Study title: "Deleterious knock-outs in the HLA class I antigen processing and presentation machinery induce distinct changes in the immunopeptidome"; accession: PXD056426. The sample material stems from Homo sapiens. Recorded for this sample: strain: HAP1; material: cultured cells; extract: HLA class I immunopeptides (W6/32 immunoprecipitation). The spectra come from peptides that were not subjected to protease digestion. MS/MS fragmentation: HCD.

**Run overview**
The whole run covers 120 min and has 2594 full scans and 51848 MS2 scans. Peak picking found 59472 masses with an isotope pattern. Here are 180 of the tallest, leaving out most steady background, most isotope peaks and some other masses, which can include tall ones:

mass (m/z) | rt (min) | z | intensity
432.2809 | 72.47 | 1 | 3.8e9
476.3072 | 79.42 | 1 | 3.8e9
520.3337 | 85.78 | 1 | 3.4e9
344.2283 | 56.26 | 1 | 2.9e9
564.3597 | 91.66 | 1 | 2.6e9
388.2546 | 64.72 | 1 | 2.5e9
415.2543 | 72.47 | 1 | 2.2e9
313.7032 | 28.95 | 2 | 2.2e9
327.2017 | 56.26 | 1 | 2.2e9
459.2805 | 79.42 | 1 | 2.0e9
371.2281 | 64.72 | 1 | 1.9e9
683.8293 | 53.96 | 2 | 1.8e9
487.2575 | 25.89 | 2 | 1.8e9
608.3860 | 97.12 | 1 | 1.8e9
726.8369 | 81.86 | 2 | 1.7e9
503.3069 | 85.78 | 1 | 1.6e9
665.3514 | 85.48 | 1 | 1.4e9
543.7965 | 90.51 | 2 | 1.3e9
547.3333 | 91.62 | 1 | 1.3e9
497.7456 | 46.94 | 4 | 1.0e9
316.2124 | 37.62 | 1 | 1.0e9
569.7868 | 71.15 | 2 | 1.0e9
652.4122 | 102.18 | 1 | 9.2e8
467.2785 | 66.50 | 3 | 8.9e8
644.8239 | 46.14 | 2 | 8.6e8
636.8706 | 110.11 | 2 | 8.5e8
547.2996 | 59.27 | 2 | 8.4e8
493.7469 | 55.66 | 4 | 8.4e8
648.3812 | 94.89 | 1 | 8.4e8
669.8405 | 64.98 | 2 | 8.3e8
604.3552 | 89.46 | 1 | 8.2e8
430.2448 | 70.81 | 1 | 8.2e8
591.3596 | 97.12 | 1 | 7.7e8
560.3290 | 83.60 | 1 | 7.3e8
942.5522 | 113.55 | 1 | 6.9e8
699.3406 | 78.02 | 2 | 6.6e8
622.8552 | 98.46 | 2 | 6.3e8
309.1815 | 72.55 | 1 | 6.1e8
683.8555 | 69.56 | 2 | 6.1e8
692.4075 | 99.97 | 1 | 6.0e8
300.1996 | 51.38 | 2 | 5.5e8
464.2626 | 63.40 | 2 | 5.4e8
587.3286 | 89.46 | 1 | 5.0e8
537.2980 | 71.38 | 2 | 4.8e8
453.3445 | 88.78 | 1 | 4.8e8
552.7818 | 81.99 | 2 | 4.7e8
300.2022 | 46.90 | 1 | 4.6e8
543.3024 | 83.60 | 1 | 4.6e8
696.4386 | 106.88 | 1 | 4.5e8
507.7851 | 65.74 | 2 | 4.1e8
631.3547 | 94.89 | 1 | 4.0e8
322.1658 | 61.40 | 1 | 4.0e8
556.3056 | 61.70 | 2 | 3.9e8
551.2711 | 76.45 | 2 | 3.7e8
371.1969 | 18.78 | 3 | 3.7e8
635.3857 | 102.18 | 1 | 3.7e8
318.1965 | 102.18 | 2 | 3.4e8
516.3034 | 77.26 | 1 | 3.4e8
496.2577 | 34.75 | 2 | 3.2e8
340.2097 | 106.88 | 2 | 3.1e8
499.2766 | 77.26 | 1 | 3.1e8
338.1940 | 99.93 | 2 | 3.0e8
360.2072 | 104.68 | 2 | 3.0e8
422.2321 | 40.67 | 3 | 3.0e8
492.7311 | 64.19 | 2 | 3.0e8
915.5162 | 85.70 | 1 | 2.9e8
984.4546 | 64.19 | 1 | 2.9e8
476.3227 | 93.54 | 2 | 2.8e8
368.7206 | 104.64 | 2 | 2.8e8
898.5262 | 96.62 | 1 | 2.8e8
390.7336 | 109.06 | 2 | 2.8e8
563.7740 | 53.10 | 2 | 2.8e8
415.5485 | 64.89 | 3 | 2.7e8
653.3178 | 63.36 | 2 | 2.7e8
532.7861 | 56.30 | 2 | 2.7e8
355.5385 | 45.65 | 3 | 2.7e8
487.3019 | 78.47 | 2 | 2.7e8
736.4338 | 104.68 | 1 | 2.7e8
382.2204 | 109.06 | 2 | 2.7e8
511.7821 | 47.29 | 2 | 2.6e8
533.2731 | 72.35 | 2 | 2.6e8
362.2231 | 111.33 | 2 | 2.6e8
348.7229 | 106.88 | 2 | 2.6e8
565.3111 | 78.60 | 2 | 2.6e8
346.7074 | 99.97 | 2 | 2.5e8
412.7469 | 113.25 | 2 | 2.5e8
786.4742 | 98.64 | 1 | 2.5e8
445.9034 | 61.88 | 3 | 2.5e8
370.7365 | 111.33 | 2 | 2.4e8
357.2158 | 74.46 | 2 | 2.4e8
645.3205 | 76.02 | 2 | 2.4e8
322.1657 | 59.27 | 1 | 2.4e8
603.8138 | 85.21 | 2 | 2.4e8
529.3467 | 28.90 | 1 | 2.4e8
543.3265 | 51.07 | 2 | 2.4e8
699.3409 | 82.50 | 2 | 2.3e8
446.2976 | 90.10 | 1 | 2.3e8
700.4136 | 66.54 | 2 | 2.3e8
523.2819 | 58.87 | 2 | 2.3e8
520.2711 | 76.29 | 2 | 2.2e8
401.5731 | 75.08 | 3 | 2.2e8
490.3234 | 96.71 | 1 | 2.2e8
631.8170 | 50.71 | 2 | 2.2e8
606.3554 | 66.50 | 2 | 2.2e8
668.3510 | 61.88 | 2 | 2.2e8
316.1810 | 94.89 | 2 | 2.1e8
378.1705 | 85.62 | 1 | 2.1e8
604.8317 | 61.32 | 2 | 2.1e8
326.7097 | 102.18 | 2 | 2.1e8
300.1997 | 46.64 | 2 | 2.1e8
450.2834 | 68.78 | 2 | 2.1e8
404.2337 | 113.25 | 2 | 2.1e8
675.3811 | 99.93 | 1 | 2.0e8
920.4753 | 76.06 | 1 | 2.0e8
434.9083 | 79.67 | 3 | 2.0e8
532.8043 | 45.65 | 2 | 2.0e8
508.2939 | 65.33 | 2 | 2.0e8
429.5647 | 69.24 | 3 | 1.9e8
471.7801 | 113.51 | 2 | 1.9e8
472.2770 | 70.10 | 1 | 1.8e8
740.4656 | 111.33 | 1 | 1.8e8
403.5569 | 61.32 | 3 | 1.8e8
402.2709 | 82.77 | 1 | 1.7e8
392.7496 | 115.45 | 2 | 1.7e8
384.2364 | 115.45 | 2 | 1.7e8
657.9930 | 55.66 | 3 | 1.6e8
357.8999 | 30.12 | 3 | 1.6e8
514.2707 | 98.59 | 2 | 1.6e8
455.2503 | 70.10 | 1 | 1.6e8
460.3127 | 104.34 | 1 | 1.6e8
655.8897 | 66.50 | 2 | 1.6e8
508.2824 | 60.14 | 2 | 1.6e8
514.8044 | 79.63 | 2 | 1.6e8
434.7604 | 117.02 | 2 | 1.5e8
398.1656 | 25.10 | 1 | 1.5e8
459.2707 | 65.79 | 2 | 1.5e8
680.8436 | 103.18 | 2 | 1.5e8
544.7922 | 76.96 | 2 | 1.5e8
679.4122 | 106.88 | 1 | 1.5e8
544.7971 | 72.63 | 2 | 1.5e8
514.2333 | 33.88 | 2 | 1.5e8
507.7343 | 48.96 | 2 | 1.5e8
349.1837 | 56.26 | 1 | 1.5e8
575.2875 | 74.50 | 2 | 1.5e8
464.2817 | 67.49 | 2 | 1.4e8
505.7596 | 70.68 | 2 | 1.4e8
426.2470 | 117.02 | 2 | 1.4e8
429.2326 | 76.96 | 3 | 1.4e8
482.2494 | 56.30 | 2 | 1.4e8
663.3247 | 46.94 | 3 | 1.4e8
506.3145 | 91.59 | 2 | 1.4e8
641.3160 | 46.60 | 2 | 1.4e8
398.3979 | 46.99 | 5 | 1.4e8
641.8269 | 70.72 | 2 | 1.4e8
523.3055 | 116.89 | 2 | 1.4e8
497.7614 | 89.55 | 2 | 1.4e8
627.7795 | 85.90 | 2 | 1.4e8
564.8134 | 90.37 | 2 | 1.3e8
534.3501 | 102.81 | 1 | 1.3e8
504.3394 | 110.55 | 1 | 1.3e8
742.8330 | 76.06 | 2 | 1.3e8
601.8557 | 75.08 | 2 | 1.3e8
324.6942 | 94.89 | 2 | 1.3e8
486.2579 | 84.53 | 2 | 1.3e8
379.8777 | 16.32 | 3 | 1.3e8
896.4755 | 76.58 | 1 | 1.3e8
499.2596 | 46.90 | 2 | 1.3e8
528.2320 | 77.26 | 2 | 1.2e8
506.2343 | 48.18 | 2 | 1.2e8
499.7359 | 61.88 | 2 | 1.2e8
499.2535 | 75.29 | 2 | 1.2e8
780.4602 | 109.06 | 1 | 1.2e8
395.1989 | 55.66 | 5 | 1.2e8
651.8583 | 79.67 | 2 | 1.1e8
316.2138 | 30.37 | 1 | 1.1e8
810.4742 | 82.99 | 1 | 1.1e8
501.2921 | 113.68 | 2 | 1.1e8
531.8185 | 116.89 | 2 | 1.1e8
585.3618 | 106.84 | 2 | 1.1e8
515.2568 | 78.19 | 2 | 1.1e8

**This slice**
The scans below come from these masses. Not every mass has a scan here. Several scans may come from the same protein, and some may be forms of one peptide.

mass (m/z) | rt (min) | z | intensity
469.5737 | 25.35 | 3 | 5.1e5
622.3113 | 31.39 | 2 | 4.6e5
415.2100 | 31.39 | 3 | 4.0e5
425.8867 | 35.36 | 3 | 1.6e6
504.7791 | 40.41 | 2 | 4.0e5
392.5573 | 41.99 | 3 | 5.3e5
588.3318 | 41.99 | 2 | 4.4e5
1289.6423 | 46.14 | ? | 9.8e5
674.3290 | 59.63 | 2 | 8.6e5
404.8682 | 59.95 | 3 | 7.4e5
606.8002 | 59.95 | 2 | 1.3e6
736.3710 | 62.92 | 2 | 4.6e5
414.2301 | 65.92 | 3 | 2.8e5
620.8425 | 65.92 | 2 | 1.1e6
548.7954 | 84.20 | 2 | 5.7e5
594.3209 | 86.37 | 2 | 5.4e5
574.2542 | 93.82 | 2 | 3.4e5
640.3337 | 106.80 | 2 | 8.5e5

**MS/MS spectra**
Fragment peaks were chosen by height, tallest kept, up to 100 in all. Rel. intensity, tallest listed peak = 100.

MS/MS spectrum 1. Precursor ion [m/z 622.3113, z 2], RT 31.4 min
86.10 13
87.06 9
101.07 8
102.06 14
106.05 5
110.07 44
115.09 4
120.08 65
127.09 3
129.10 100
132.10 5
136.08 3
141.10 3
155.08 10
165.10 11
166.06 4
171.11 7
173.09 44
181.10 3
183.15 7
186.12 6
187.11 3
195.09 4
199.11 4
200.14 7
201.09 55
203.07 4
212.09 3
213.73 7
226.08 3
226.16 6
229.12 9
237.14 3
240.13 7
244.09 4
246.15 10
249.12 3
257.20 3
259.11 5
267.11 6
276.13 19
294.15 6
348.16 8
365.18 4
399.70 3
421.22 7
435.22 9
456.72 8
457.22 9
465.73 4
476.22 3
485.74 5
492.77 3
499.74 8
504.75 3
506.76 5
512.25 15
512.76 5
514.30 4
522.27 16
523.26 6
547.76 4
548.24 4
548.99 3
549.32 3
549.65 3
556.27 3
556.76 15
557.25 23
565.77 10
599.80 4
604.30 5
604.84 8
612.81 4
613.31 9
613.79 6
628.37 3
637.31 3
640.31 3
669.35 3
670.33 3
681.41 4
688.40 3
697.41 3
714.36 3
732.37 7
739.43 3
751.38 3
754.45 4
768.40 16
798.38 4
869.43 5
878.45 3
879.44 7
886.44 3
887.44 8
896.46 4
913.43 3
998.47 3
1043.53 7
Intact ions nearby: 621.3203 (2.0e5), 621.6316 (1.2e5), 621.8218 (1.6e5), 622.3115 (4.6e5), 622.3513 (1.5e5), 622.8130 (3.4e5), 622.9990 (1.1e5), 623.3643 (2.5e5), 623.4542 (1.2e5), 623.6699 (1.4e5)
Possible identities: {"AEFQKQHENL": "firm"}
Protein: Histone deacetylase 9 (HDAC9, Q9UKV0)
Peak annotations:
* 86.10 = immonium L/I
* 87.06 = immonium N
* 101.07 = immonium Q
* 102.06 = immonium E
* 110.07 = immonium H
* 120.08 = immonium F
* 132.10 = y1
* 173.09 = a2
* 201.09 = b2
* 226.08 = EN-H2O internal
* 229.12 = y2-NH3
* 244.09 = EN internal
* 246.15 = y2
* 267.11 = HE internal
* 276.13 = FQ internal
* 294.15 = b5-NH3++
* 348.16 = b3
* 435.22 = b7++
* 476.22 = b4
* 499.74 = b8++
* 512.25 = y4
* 522.27 = y8++
* 523.26 = KQHE internal
* 547.76 = b9-H2O++
* 548.24 = b9-NH3++
* 556.76 = b9++
* 613.31 = precursor-H2O++
* 613.79 = precursor-NH3++
* 640.31 = y5
* 714.36 = b6-H2O
* 732.37 = b6
* 751.38 = y6-NH3
* 768.40 = y6
* 869.43 = b7
* 878.45 = y7-H2O
* 879.44 = y7-NH3
* 896.46 = y7
* 998.47 = b8
* 1043.53 = y8

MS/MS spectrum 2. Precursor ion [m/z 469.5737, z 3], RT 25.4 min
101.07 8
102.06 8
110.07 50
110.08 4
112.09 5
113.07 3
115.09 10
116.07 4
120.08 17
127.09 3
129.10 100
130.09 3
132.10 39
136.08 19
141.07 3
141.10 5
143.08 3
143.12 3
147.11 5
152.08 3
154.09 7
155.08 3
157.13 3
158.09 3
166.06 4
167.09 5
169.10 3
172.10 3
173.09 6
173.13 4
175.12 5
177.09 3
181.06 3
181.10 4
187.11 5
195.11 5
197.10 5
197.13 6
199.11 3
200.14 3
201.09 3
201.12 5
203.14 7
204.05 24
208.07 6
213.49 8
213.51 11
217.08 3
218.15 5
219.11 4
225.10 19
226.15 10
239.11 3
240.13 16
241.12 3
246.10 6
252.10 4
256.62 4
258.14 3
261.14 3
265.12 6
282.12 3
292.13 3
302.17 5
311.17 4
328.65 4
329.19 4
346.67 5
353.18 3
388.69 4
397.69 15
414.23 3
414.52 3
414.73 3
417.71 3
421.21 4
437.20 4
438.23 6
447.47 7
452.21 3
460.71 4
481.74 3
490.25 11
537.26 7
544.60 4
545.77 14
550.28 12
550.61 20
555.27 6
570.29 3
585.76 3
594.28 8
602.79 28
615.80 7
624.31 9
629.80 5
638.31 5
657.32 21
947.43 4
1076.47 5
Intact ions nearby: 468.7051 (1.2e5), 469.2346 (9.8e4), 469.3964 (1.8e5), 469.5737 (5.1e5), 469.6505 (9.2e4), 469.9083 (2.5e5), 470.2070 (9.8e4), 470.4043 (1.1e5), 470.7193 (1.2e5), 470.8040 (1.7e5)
Possible identities: {"KEYQERQQNAL": "firm"}
Protein: WD repeat and FYVE domain-containing protein 3 (WDFY3, Q8IZQ1)
Peak annotations:
* 101.07 = immonium Q
* 102.06 = immonium E
* 112.09 = immonium R-NH3
* 132.10 = y1
* 136.08 = immonium Y
* 203.14 = y2
* 240.13 = b2-H2O
* 241.12 = b2-NH3
* 258.14 = b2
* 417.71 = b6++
* 421.21 = b3
* 481.74 = b7++
* 537.26 = b8-NH3++
* 545.77 = b8++
* 594.28 = b9-NH3++
* 602.79 = b9++
* 629.80 = b10-NH3++
* 638.31 = b10++

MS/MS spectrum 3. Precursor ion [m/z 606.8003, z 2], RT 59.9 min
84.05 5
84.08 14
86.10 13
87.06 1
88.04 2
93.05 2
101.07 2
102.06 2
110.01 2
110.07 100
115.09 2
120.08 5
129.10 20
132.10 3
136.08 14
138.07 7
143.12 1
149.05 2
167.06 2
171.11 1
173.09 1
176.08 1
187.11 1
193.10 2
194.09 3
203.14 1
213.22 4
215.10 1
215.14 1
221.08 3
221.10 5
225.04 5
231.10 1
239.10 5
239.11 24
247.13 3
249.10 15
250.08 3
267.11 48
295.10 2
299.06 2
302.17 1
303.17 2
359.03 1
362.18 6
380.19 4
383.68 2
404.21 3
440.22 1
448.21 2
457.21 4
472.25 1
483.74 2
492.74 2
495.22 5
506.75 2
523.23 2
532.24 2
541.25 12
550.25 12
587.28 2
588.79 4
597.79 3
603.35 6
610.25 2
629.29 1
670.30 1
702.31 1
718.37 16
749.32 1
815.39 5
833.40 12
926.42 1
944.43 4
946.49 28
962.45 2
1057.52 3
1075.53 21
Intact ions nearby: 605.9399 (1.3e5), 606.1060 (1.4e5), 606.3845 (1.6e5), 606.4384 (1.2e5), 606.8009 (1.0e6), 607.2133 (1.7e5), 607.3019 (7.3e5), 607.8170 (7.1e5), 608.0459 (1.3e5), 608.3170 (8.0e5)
Possible identities: {"HEIDDRLSDL": "firm"}
Protein: Phospholipid-transporting ATPase ABCA1 (ABCA1, O95477)
Peak annotations:
* 84.05 = immonium E-H2O
* 86.10 = immonium L/I
* 88.04 = immonium D
* 102.06 = immonium E
* 110.07 = immonium H
* 132.10 = y1
* 239.11 = a2
* 247.13 = y2
* 249.10 = b2-H2O
* 267.11 = b2
* 302.17 = y5++
* 362.18 = b3-H2O
* 380.19 = b3
* 383.68 = b6++
* 440.22 = b7++
* 472.25 = DRLS internal
* 483.74 = b8++
* 495.22 = b4
* 532.24 = b9-H2O++
* 541.25 = b9++
* 597.79 = precursor-H2O++
* 603.35 = y5
* 610.25 = b5
* 718.37 = y6
* 749.32 = b6-NH3
* 815.39 = y7-H2O
* 833.40 = y7
* 946.49 = y8
* 1057.52 = y9-H2O
* 1075.53 = y9

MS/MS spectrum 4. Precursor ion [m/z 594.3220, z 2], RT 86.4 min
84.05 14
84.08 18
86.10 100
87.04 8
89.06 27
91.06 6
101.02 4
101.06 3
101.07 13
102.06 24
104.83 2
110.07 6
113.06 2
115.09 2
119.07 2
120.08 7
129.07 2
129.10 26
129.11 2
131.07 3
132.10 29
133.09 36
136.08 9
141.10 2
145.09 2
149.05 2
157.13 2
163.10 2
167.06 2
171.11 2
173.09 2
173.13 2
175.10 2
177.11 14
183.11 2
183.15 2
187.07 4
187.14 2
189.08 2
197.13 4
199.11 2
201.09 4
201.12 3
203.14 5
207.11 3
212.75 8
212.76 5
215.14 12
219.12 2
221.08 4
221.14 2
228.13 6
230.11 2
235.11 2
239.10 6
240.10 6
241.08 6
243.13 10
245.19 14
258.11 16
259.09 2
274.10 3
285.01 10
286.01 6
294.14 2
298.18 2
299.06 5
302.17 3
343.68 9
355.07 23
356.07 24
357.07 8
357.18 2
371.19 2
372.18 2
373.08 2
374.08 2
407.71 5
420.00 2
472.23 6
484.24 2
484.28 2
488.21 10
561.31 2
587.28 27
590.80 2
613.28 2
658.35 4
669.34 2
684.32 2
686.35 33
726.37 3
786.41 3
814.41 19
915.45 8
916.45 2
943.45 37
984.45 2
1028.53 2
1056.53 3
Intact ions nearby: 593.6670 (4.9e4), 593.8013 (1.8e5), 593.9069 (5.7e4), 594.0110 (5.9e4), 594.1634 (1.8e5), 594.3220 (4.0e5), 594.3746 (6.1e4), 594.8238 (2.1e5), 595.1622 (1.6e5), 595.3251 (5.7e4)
Possible identities: {"RESDVVQELL": "firm"}
Protein: Ubiquitin carboxyl-terminal hydrolase 36 (USP36, Q9P275)
Peak annotations:
* 84.05 = immonium E-H2O
* 86.10 = immonium L/I
* 101.07 = immonium Q
* 102.06 = immonium E
* 132.10 = y1
* 245.19 = y2
* 294.14 = b5++
* 343.68 = b6++
* 357.18 = VQE internal
* 371.19 = QEL internal
* 407.71 = b7++
* 472.23 = b8++
* 484.28 = y4-H2O
* 488.21 = b4
* 587.28 = b5
* 658.35 = a6
* 686.35 = b6
* 786.41 = a7
* 814.41 = b7
* 915.45 = a8
* 943.45 = b8
* 1028.53 = a9
* 1056.53 = b9

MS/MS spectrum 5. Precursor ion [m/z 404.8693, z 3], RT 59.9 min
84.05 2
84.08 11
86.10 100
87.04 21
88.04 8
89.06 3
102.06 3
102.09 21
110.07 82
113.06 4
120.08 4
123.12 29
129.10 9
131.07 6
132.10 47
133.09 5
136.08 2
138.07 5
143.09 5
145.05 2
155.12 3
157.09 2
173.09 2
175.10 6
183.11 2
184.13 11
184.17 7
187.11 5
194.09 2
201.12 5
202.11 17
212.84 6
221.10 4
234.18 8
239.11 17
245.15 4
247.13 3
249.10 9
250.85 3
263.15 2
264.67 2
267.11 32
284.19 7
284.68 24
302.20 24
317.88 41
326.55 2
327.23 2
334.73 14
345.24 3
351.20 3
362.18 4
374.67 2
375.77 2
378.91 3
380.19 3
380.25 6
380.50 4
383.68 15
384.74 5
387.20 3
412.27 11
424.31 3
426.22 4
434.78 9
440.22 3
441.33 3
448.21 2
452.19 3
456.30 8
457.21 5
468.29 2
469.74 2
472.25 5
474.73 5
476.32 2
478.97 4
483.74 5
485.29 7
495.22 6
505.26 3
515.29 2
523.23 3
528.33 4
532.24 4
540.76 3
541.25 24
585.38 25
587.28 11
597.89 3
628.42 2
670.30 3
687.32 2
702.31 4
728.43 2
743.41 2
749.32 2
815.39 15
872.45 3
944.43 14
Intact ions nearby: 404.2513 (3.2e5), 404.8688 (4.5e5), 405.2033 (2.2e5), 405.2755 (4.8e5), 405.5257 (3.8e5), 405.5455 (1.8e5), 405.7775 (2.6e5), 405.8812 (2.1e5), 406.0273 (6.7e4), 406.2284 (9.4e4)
Same neutral mass as scan 3, at another charge and at about the same time. The peaks in common include scan 3's b3, b4, b6++, b7++, b8++, b9++, y1 and y2.
Possible identities: {"HEIDDRLSDL": "firm"}
Protein: Phospholipid-transporting ATPase ABCA1 (ABCA1, O95477)
Peak annotations:
* 84.05 = immonium E-H2O
* 86.10 = immonium L/I
* 88.04 = immonium D
* 102.06 = immonium E
* 110.07 = immonium H
* 132.10 = y1
* 183.11 = LS-H2O internal
* 201.12 = LS internal
* 239.11 = a2
* 247.13 = y2
* 249.10 = b2-H2O
* 267.11 = b2
* 362.18 = b3-H2O
* 374.67 = b6-H2O++
* 380.19 = b3
* 383.68 = b6++
* 440.22 = b7++
* 472.25 = DRLS internal
* 474.73 = b8-H2O++
* 483.74 = b8++
* 495.22 = b4
* 532.24 = b9-H2O++
* 541.25 = b9++
* 749.32 = b6-NH3
* 815.39 = y7-H2O

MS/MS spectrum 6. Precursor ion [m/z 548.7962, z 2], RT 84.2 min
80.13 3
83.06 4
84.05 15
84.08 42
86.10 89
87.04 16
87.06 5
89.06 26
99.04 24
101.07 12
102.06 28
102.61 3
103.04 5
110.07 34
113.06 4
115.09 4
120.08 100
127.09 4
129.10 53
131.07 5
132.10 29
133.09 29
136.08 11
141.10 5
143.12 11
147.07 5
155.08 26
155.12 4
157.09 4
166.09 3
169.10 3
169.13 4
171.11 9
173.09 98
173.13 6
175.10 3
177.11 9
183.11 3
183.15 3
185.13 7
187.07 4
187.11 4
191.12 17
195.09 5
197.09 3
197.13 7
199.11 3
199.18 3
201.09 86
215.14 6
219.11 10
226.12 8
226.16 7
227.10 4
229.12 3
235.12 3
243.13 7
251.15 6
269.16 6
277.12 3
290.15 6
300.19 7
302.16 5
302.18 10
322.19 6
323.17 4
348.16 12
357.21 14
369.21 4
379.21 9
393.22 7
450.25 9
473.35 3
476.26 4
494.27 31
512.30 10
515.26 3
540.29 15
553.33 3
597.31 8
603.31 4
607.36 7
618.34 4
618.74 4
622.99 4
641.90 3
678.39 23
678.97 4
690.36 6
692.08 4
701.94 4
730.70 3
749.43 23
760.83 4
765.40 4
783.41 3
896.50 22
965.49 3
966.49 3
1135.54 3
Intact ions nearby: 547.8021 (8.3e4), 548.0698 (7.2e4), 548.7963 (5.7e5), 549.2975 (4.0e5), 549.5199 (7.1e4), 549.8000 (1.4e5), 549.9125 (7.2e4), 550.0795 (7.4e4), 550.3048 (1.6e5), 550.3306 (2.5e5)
Possible identities: {"AEFAALHGPAL": "firm"}
Protein: Tubulin--tyrosine ligase-like protein 12 (TTLL12, Q14166)
Peak annotations:
* 84.05 = immonium E-H2O
* 86.10 = immonium L/I
* 102.06 = immonium E
* 110.07 = immonium H
* 120.08 = immonium F
* 127.09 = GP-CO internal
* 132.10 = y1
* 141.10 = PA-CO internal
* 155.08 = GP internal
* 169.10 = PA internal
* 173.09 = a2
* 185.13 = y2-H2O
* 191.12 = FA-CO internal
* 195.09 = HG internal
* 201.09 = b2
* 219.11 = FA internal
* 226.12 = GPA internal
* 251.15 = LH internal
* 277.12 = EF internal
* 290.15 = FAA internal
* 300.19 = y3
* 322.19 = ALH internal
* 348.16 = b3
* 357.21 = y4
* 379.21 = ALHG internal
* 393.22 = AALH internal
* 494.27 = y5
* 603.31 = b6
* 607.36 = y6
* 678.39 = y7
* 749.43 = y8
* 896.50 = y9
* 965.49 = b10
* 966.49 = b10 isotope

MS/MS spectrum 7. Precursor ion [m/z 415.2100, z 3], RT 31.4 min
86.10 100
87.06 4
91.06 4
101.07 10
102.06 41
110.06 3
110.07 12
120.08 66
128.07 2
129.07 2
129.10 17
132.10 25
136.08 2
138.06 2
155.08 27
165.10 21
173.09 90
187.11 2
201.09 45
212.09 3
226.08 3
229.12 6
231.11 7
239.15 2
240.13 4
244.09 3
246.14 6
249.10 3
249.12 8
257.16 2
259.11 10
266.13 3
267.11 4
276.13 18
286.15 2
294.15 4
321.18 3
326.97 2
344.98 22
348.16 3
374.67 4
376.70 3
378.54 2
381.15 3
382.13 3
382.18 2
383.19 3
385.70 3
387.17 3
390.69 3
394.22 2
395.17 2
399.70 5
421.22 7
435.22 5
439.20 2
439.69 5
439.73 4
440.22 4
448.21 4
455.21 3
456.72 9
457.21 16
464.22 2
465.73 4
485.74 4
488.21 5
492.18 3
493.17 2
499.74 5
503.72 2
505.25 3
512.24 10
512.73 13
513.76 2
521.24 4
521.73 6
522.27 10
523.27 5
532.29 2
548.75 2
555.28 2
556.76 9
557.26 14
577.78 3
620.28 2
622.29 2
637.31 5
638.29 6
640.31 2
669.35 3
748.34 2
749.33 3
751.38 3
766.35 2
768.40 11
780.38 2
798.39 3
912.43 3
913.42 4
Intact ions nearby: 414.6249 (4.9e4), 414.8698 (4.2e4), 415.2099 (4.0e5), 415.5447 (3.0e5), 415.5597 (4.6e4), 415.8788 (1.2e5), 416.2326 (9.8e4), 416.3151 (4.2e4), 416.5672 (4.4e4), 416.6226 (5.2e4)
The same neutral mass as scan 1, in a different charge state and at about the same time. Recurring here: that scan's b7++, b8++, b9++, y1, y2, y5, y6 and y8++.
Possible identities: {"AEFQKQHENL": "firm"}
Protein: Histone deacetylase 9 (HDAC9, Q9UKV0)
Peak annotations:
* 86.10 = immonium L/I
* 87.06 = immonium N
* 101.07 = immonium Q
* 102.06 = immonium E
* 110.07 = immonium H
* 120.08 = immonium F
* 132.10 = y1
* 173.09 = a2
* 201.09 = b2
* 226.08 = EN-H2O internal
* 229.12 = y2-NH3
* 244.09 = EN internal
* 246.14 = y2
* 249.10 = HE-H2O internal
* 257.16 = QK internal
* 266.13 = QH internal
* 267.11 = HE internal
* 276.13 = FQ internal
* 294.15 = b5-NH3++
* 348.16 = b3
* 381.15 = HEN internal
* 394.22 = KQH internal
* 395.17 = QHE internal
* 435.22 = b7++
* 439.73 = y7-H2O++
* 440.22 = y7-NH3++
* 499.74 = b8++
* 522.27 = y8++
* 523.27 = KQHE internal
* 532.29 = FQKQ internal
* 556.76 = b9++
* 577.78 = y9-H2O++
* 622.29 = y5-H2O
* 640.31 = y5
* 751.38 = y6-NH3
* 768.40 = y6

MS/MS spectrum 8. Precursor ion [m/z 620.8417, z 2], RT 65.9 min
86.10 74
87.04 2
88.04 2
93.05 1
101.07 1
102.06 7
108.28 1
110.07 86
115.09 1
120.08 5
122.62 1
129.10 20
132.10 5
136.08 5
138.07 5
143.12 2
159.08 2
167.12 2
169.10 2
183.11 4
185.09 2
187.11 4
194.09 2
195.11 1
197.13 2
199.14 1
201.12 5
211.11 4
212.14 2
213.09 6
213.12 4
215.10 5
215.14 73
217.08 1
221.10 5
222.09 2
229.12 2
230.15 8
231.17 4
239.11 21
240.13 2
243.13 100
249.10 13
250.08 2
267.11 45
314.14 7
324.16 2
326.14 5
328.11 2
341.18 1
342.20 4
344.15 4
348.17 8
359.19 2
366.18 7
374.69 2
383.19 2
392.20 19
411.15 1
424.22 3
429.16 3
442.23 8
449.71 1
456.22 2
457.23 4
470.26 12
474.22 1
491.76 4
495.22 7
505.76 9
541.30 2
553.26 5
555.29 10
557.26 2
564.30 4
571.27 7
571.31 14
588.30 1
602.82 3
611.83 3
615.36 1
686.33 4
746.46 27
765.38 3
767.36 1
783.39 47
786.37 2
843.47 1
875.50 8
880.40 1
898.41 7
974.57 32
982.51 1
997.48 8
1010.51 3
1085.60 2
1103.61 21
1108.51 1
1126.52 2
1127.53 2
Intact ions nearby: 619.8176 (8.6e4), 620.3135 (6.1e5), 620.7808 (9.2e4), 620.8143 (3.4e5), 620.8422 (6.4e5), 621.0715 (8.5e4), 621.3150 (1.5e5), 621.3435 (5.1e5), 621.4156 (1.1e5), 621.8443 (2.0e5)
Possible identities: {"HEVEPRYVVL": "firm"}
Protein: DNA repair endonuclease XPF (ERCC4, Q92889)
Peak annotations:
* 86.10 = immonium L/I
* 102.06 = immonium E
* 110.07 = immonium H
* 132.10 = y1
* 136.08 = immonium Y
* 199.14 = VV internal
* 201.12 = EV-CO internal
* 211.11 = EV-H2O internal
* 229.12 = EV internal
* 231.17 = y2
* 239.11 = a2
* 249.10 = b2-H2O
* 267.11 = b2
* 348.17 = b3-H2O
* 366.18 = b3
* 374.69 = b6++
* 456.22 = b7++
* 495.22 = b4
* 505.76 = b8++
* 555.29 = b9++
* 611.83 = precursor-H2O++
* 615.36 = PRYVV internal
* 746.46 = y6
* 875.50 = y7
* 974.57 = y8
* 982.51 = a8
* 1010.51 = b8
* 1085.60 = y9-H2O
* 1103.61 = y9

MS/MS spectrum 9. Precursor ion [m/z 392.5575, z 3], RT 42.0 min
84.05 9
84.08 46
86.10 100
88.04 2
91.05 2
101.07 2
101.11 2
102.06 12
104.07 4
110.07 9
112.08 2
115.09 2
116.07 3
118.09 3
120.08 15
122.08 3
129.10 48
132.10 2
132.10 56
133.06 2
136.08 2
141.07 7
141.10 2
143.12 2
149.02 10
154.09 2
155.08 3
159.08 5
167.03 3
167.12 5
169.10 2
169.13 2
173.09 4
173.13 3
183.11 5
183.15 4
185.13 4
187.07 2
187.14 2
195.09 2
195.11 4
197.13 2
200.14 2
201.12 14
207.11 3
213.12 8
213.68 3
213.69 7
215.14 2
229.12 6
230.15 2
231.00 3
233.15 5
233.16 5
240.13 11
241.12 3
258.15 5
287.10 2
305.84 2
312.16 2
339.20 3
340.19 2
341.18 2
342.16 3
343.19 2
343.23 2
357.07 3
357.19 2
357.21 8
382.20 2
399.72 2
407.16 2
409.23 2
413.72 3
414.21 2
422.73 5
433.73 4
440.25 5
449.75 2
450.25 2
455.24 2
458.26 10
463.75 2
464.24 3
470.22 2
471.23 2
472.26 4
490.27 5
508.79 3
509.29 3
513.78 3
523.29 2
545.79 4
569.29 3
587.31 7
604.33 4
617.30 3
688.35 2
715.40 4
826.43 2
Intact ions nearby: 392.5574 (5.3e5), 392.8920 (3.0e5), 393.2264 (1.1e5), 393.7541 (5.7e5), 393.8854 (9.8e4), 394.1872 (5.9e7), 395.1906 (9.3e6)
Possible identities: {"KEVTEKEVTL": "firm"}
Protein: Myotubularin-related protein 12 (MTMR12, Q9C0I1)
Peak annotations:
* 84.05 = immonium E-H2O
* 84.08 = immonium K-NH3
* 86.10 = immonium L/I
* 101.11 = a1
* 102.06 = immonium E
* 132.10 = y1
* 173.13 = VT-CO internal
* 183.11 = VT-H2O internal
* 201.12 = VT internal
* 215.14 = y2-H2O
* 229.12 = EV internal
* 230.15 = a2
* 233.15 = y2
* 240.13 = b2-H2O
* 241.12 = b2-NH3
* 258.15 = b2
* 339.20 = b3-H2O
* 340.19 = b3-NH3
* 357.21 = b3
* 413.72 = b7-H2O++
* 414.21 = b7-NH3++
* 422.73 = b7++
* 440.25 = b4-H2O
* 458.26 = b4
* 463.75 = b8-NH3++
* 472.26 = b8++
* 513.78 = b9-H2O++
* 569.29 = b5-H2O
* 587.31 = b5
* 715.40 = b6
* 826.43 = b7-H2O

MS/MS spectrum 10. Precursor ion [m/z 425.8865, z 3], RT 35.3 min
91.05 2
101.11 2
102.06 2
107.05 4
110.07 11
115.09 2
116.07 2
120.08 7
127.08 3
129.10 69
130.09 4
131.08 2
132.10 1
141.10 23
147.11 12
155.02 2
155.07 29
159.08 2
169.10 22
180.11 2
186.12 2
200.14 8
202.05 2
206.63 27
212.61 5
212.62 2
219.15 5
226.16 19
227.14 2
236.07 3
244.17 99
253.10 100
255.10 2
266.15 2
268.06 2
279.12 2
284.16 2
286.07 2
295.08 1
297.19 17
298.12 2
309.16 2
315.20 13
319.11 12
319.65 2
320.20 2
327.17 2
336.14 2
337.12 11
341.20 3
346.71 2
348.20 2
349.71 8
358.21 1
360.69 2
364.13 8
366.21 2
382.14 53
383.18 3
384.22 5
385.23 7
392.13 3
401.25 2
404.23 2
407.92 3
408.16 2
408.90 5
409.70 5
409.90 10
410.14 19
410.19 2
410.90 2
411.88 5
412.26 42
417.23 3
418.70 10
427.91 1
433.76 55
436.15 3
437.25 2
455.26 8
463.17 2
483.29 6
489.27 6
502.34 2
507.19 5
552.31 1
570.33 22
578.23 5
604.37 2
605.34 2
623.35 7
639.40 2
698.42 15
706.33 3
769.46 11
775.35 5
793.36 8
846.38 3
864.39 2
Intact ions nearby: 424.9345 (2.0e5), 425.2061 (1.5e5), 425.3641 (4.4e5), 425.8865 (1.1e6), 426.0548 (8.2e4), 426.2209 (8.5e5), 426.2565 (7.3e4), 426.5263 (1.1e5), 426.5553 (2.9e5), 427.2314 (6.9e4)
Possible identities: {"KKEPSKAETEE": "fair"}
Protein: Protein FAM171B (FAM171B, Q6P995), if the peptide is right
Peak annotations:
* 101.11 = a1
* 102.06 = immonium E
* 129.10 = b2++
* 341.20 = b6-NH3++
* 349.71 = b6++
* 385.23 = b7++
* 483.29 = b4
* 507.19 = y4
* 552.31 = b5-H2O
* 570.33 = b5
* 578.23 = y5
* 698.42 = b6
* 706.33 = y6
* 769.46 = b7
* 775.35 = y7-H2O
* 793.36 = y7

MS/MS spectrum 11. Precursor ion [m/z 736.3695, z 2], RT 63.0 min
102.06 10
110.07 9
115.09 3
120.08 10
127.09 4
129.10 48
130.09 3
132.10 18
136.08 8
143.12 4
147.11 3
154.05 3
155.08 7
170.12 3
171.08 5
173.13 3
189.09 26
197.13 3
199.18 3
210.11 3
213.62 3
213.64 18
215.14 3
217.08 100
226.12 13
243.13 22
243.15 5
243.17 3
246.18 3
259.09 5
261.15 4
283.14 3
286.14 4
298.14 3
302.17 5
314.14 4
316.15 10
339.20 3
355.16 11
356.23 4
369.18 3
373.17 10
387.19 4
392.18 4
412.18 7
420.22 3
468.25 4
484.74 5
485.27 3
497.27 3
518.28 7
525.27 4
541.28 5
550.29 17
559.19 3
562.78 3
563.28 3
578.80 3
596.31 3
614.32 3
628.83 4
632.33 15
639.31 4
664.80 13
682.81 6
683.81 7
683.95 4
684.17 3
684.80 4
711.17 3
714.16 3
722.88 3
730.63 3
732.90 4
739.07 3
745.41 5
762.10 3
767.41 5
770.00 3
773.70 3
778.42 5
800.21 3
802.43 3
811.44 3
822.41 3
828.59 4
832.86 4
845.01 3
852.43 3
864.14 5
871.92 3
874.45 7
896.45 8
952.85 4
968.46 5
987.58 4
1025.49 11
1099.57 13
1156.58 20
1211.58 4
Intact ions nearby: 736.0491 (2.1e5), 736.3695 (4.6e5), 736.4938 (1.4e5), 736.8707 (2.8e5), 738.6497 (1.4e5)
Possible identities: {"SEVGPQEINKEEL": "firm"}
Protein: Germ cell-less protein-like 1 (GMCL1, Q96IK5)
Peak annotations:
* 102.06 = immonium E
* 127.09 = GP-CO internal
* 132.10 = y1
* 155.08 = GP internal
* 189.09 = a2
* 217.08 = b2
* 226.12 = PQ internal
* 243.13 = y2-H2O
* 243.15 = NK internal
* 259.09 = EE internal
* 261.15 = y2
* 283.14 = GPQ internal
* 286.14 = EVG internal
* 298.14 = b3-H2O
* 316.15 = b3
* 355.16 = b4-H2O
* 356.23 = INK internal
* 369.18 = KEE-H2O internal
* 373.17 = b4
* 387.19 = KEE internal
* 412.18 = GPQE internal
* 468.25 = PQEI internal
* 485.27 = EINK internal
* 518.28 = y4
* 541.28 = y9-H2O++
* 550.29 = y9++
* 578.80 = y10++
* 614.32 = y5-H2O
* 632.33 = y5
* 745.41 = y6
* 822.41 = b8-H2O
* 874.45 = y7
* 1099.57 = y9
* 1156.58 = y10
* 1211.58 = b11

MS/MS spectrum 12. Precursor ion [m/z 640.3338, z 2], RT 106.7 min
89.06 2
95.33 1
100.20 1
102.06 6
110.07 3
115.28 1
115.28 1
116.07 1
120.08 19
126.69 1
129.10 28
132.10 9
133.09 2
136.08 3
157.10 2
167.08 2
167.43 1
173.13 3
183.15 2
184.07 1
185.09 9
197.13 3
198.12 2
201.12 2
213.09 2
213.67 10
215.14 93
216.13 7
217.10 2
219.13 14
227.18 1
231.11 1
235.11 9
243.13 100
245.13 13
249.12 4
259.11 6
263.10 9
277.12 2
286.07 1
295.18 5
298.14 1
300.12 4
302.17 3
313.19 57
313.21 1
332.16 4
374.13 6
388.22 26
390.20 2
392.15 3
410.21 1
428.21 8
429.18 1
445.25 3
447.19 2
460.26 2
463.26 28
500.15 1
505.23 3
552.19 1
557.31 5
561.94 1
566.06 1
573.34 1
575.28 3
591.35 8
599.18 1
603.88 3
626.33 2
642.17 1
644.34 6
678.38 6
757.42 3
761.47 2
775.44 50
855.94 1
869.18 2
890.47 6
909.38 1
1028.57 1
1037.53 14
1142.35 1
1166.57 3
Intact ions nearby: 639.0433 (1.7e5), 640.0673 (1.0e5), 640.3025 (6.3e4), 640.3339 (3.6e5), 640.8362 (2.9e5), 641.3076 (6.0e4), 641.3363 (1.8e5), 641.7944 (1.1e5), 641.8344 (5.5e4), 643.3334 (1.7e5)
Possible identities: {"IEFDPSKPFSL": "firm"}
Protein: DNA repair endonuclease XPF (ERCC4, Q92889)
Peak annotations:
* 102.06 = immonium E
* 120.08 = immonium F
* 132.10 = y1
* 157.10 = PS-CO internal
* 167.08 = PS-H2O internal
* 185.09 = PS internal
* 198.12 = SK-H2O internal
* 201.12 = y2-H2O
* 213.09 = DP internal
* 215.14 = a2
* 216.13 = SK internal
* 217.10 = FS-H2O internal
* 219.13 = y2
* 235.11 = FS internal
* 243.13 = b2
* 245.13 = PF internal
* 249.12 = EF-CO internal
* 259.11 = EF-H2O internal
* 263.10 = FD internal
* 277.12 = EF internal
* 295.18 = PSK-H2O internal
* 300.12 = DPS internal
* 313.19 = PSK internal
* 332.16 = PFS internal
* 374.13 = EFD-H2O internal
* 388.22 = y7++
* 390.20 = b3
* 392.15 = EFD internal
* 428.21 = DPSK internal
* 445.25 = y4-H2O
* 447.19 = FDPS internal
* 460.26 = SKPF internal
* 463.26 = y4
* 505.23 = b4
* 557.31 = PSKPF internal
* 573.34 = y5-H2O
* 575.28 = y10-NH3++
* 591.35 = y5
* 644.34 = PSKPFS internal
* 678.38 = y6
* 757.42 = y7-H2O
* 775.44 = y7
* 890.47 = y8
* 1037.53 = y9
* 1166.57 = y10

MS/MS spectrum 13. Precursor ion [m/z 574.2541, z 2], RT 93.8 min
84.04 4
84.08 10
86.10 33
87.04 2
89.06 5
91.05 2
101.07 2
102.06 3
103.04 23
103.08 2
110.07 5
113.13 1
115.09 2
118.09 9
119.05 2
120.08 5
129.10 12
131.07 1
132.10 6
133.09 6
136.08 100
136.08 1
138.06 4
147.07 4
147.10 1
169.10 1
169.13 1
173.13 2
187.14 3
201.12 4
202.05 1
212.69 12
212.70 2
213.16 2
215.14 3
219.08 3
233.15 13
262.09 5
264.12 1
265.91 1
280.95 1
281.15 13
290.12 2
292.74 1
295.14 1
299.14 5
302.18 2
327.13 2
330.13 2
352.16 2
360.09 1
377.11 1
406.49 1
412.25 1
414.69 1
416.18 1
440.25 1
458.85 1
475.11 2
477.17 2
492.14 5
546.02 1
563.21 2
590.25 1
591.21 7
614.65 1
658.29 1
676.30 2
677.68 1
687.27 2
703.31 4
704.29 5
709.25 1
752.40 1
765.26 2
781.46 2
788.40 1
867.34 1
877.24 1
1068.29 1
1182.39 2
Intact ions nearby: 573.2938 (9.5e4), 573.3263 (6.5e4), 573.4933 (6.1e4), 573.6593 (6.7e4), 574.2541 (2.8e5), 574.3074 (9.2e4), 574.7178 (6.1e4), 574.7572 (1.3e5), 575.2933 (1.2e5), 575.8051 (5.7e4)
Possible identities: {"NM[Oxidation]DDVIYYV": "firm"}
Protein: RING finger protein 145 (RNF145, Q96MT1)
Peak annotations:
* 86.10 = immonium L/I
* 118.09 = y1
* 136.08 = immonium Y
* 213.16 = VI internal
* 262.09 = b2
* 281.15 = y2
* 299.14 = YY-CO internal
* 327.13 = YY internal
* 330.13 = DDV internal
* 360.09 = b3-NH3
* 377.11 = b3
* 475.11 = b4-NH3
* 477.17 = M[Oxidation]DDV internal
* 492.14 = b4
* 563.21 = a5
* 591.21 = b5
* 676.30 = a6
* 687.27 = b6-NH3
* 704.29 = b6

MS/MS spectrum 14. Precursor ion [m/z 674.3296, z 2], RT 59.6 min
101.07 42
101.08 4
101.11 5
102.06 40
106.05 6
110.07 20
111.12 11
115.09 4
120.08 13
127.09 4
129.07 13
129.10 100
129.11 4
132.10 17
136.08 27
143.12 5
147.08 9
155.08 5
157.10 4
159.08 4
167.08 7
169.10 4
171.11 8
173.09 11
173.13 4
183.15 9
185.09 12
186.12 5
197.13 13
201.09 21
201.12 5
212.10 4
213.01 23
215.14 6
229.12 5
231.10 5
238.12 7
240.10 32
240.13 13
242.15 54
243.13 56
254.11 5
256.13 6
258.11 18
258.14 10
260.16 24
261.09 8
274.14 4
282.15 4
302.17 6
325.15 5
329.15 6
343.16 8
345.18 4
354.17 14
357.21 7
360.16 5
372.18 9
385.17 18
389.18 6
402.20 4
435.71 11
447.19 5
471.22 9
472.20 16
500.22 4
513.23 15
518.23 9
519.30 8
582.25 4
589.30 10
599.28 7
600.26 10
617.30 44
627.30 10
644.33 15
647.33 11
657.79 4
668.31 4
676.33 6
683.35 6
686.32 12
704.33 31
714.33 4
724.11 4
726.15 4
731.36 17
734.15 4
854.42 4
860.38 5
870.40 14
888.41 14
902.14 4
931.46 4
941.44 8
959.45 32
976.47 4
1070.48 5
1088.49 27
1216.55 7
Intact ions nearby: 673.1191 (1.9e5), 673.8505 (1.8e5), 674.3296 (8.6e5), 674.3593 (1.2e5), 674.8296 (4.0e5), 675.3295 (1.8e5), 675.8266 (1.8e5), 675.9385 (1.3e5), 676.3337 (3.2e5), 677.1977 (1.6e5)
Possible identities: {"KEMEVSPSAEQL": "firm"}
Protein: Huntingtin (HTT, P42858)
Peak annotations:
* 101.07 = immonium Q
* 101.11 = a1
* 102.06 = immonium E
* 132.10 = y1
* 238.12 = PSA-H2O internal
* 240.13 = b2-H2O
* 242.15 = y2-H2O
* 243.13 = y2-NH3
* 256.13 = PSA internal
* 258.14 = b2
* 260.16 = y2
* 329.15 = AEQ internal
* 343.16 = SPSA internal
* 360.16 = MEV internal
* 372.18 = y3-NH3
* 385.17 = PSAE internal
* 389.18 = b3
* 435.71 = b8-H2O++
* 447.19 = MEVS internal
* 471.22 = b9-H2O++
* 500.22 = b4-H2O
* 513.23 = PSAEQ internal
* 518.23 = b4
* 589.30 = a5
* 599.28 = b5-H2O
* 617.30 = b5
* 627.30 = y6-NH3
* 644.33 = y6
* 676.33 = a6
* 686.32 = b6-H2O
* 704.33 = b6
* 714.33 = y7-NH3
* 731.36 = y7
* 870.40 = b8-H2O
* 888.41 = b8
* 931.46 = a9
* 941.44 = b9-H2O
* 959.45 = b9
* 1070.48 = b10-H2O
* 1088.49 = b10
* 1216.55 = b11

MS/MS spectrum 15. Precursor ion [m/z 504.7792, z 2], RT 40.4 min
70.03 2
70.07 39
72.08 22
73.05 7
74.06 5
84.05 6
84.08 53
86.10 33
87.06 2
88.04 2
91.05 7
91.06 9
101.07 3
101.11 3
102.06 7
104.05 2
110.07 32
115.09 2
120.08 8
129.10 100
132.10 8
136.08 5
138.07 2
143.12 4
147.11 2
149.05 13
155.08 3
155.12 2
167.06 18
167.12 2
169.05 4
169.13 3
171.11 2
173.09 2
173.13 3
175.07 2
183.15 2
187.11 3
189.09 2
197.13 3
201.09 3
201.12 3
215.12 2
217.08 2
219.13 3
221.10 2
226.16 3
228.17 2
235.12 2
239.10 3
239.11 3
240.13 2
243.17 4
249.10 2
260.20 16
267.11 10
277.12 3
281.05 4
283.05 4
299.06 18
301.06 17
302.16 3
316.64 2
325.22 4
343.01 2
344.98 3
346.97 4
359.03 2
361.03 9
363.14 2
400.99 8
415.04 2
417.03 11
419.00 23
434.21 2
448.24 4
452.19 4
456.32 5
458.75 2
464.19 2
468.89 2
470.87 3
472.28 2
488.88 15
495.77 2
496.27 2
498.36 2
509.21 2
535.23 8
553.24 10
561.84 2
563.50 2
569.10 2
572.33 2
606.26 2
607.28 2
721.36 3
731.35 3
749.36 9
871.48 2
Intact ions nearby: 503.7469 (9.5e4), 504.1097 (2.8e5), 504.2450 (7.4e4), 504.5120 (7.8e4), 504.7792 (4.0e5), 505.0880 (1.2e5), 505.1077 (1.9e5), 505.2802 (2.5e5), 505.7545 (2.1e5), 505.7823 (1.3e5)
Possible identities: {"HENATPVKL": "firm"}
Protein: WD repeat and FYVE domain-containing protein 3 (WDFY3, Q8IZQ1)
Peak annotations:
* 70.07 = immonium P
* 72.08 = immonium V
* 74.06 = immonium T
* 84.05 = immonium E-H2O
* 84.08 = immonium K-NH3
* 86.10 = immonium L/I
* 87.06 = immonium N
* 101.11 = immonium K
* 102.06 = immonium E
* 110.07 = immonium H
* 132.10 = y1
* 239.11 = a2
* 243.17 = y2-NH3
* 249.10 = b2-H2O
* 260.20 = y2
* 267.11 = b2
* 277.12 = b5++
* 316.64 = b6-H2O++
* 325.22 = PVK internal
* 363.14 = b3-H2O
* 452.19 = b4
* 456.32 = y4
* 495.77 = precursor-H2O++
* 496.27 = precursor-NH3++
* 535.23 = b5-H2O
* 553.24 = b5
* 721.36 = a7
* 731.35 = b7-H2O
* 749.36 = b7
* 871.48 = y8

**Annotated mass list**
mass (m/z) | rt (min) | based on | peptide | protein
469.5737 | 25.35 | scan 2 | KEYQERQQNAL | WDFY3
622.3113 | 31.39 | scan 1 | AEFQKQHENL | HDAC9
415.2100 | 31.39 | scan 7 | AEFQKQHENL | HDAC9
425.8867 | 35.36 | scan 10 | KKEPSKAETEE (uncertain) | FAM171B, if the peptide is right
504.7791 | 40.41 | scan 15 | HENATPVKL | WDFY3
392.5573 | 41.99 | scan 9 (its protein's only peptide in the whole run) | KEVTEKEVTL | MTMR12 (rests on one peptide)
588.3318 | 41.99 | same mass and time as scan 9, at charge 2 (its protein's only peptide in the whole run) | KEVTEKEVTL | MTMR12 (rests on one peptide)
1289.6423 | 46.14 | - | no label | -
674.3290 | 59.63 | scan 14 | KEMEVSPSAEQL | HTT
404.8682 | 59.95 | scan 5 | HEIDDRLSDL | ABCA1
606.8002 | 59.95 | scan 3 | HEIDDRLSDL | ABCA1
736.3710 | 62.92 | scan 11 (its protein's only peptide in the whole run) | SEVGPQEINKEEL | GMCL1 (rests on one peptide)
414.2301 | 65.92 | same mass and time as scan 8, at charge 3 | HEVEPRYVVL | ERCC4
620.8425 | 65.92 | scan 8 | HEVEPRYVVL | ERCC4
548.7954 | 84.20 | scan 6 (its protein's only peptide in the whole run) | AEFAALHGPAL | TTLL12 (rests on one peptide)
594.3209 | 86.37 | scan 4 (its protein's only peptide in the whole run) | RESDVVQELL | USP36 (rests on one peptide)
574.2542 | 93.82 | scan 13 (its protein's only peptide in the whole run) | NM[Oxidation]DDVIYYV | RNF145 (rests on one peptide)
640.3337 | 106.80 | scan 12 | IEFDPSKPFSL | ERCC4

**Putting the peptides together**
- Scans 2 and 15: 2 peptides of WD repeat and FYVE domain-containing protein 3 (WDFY3, Q8IZQ1). These scans cover residues 1360-1368 and 2327-2337 of its 3526 residues.
- Scans 8 and 12: 2 peptides of DNA repair endonuclease XPF (ERCC4, Q92889). These scans cover residues 571-580 and 759-769 of its 916 residues.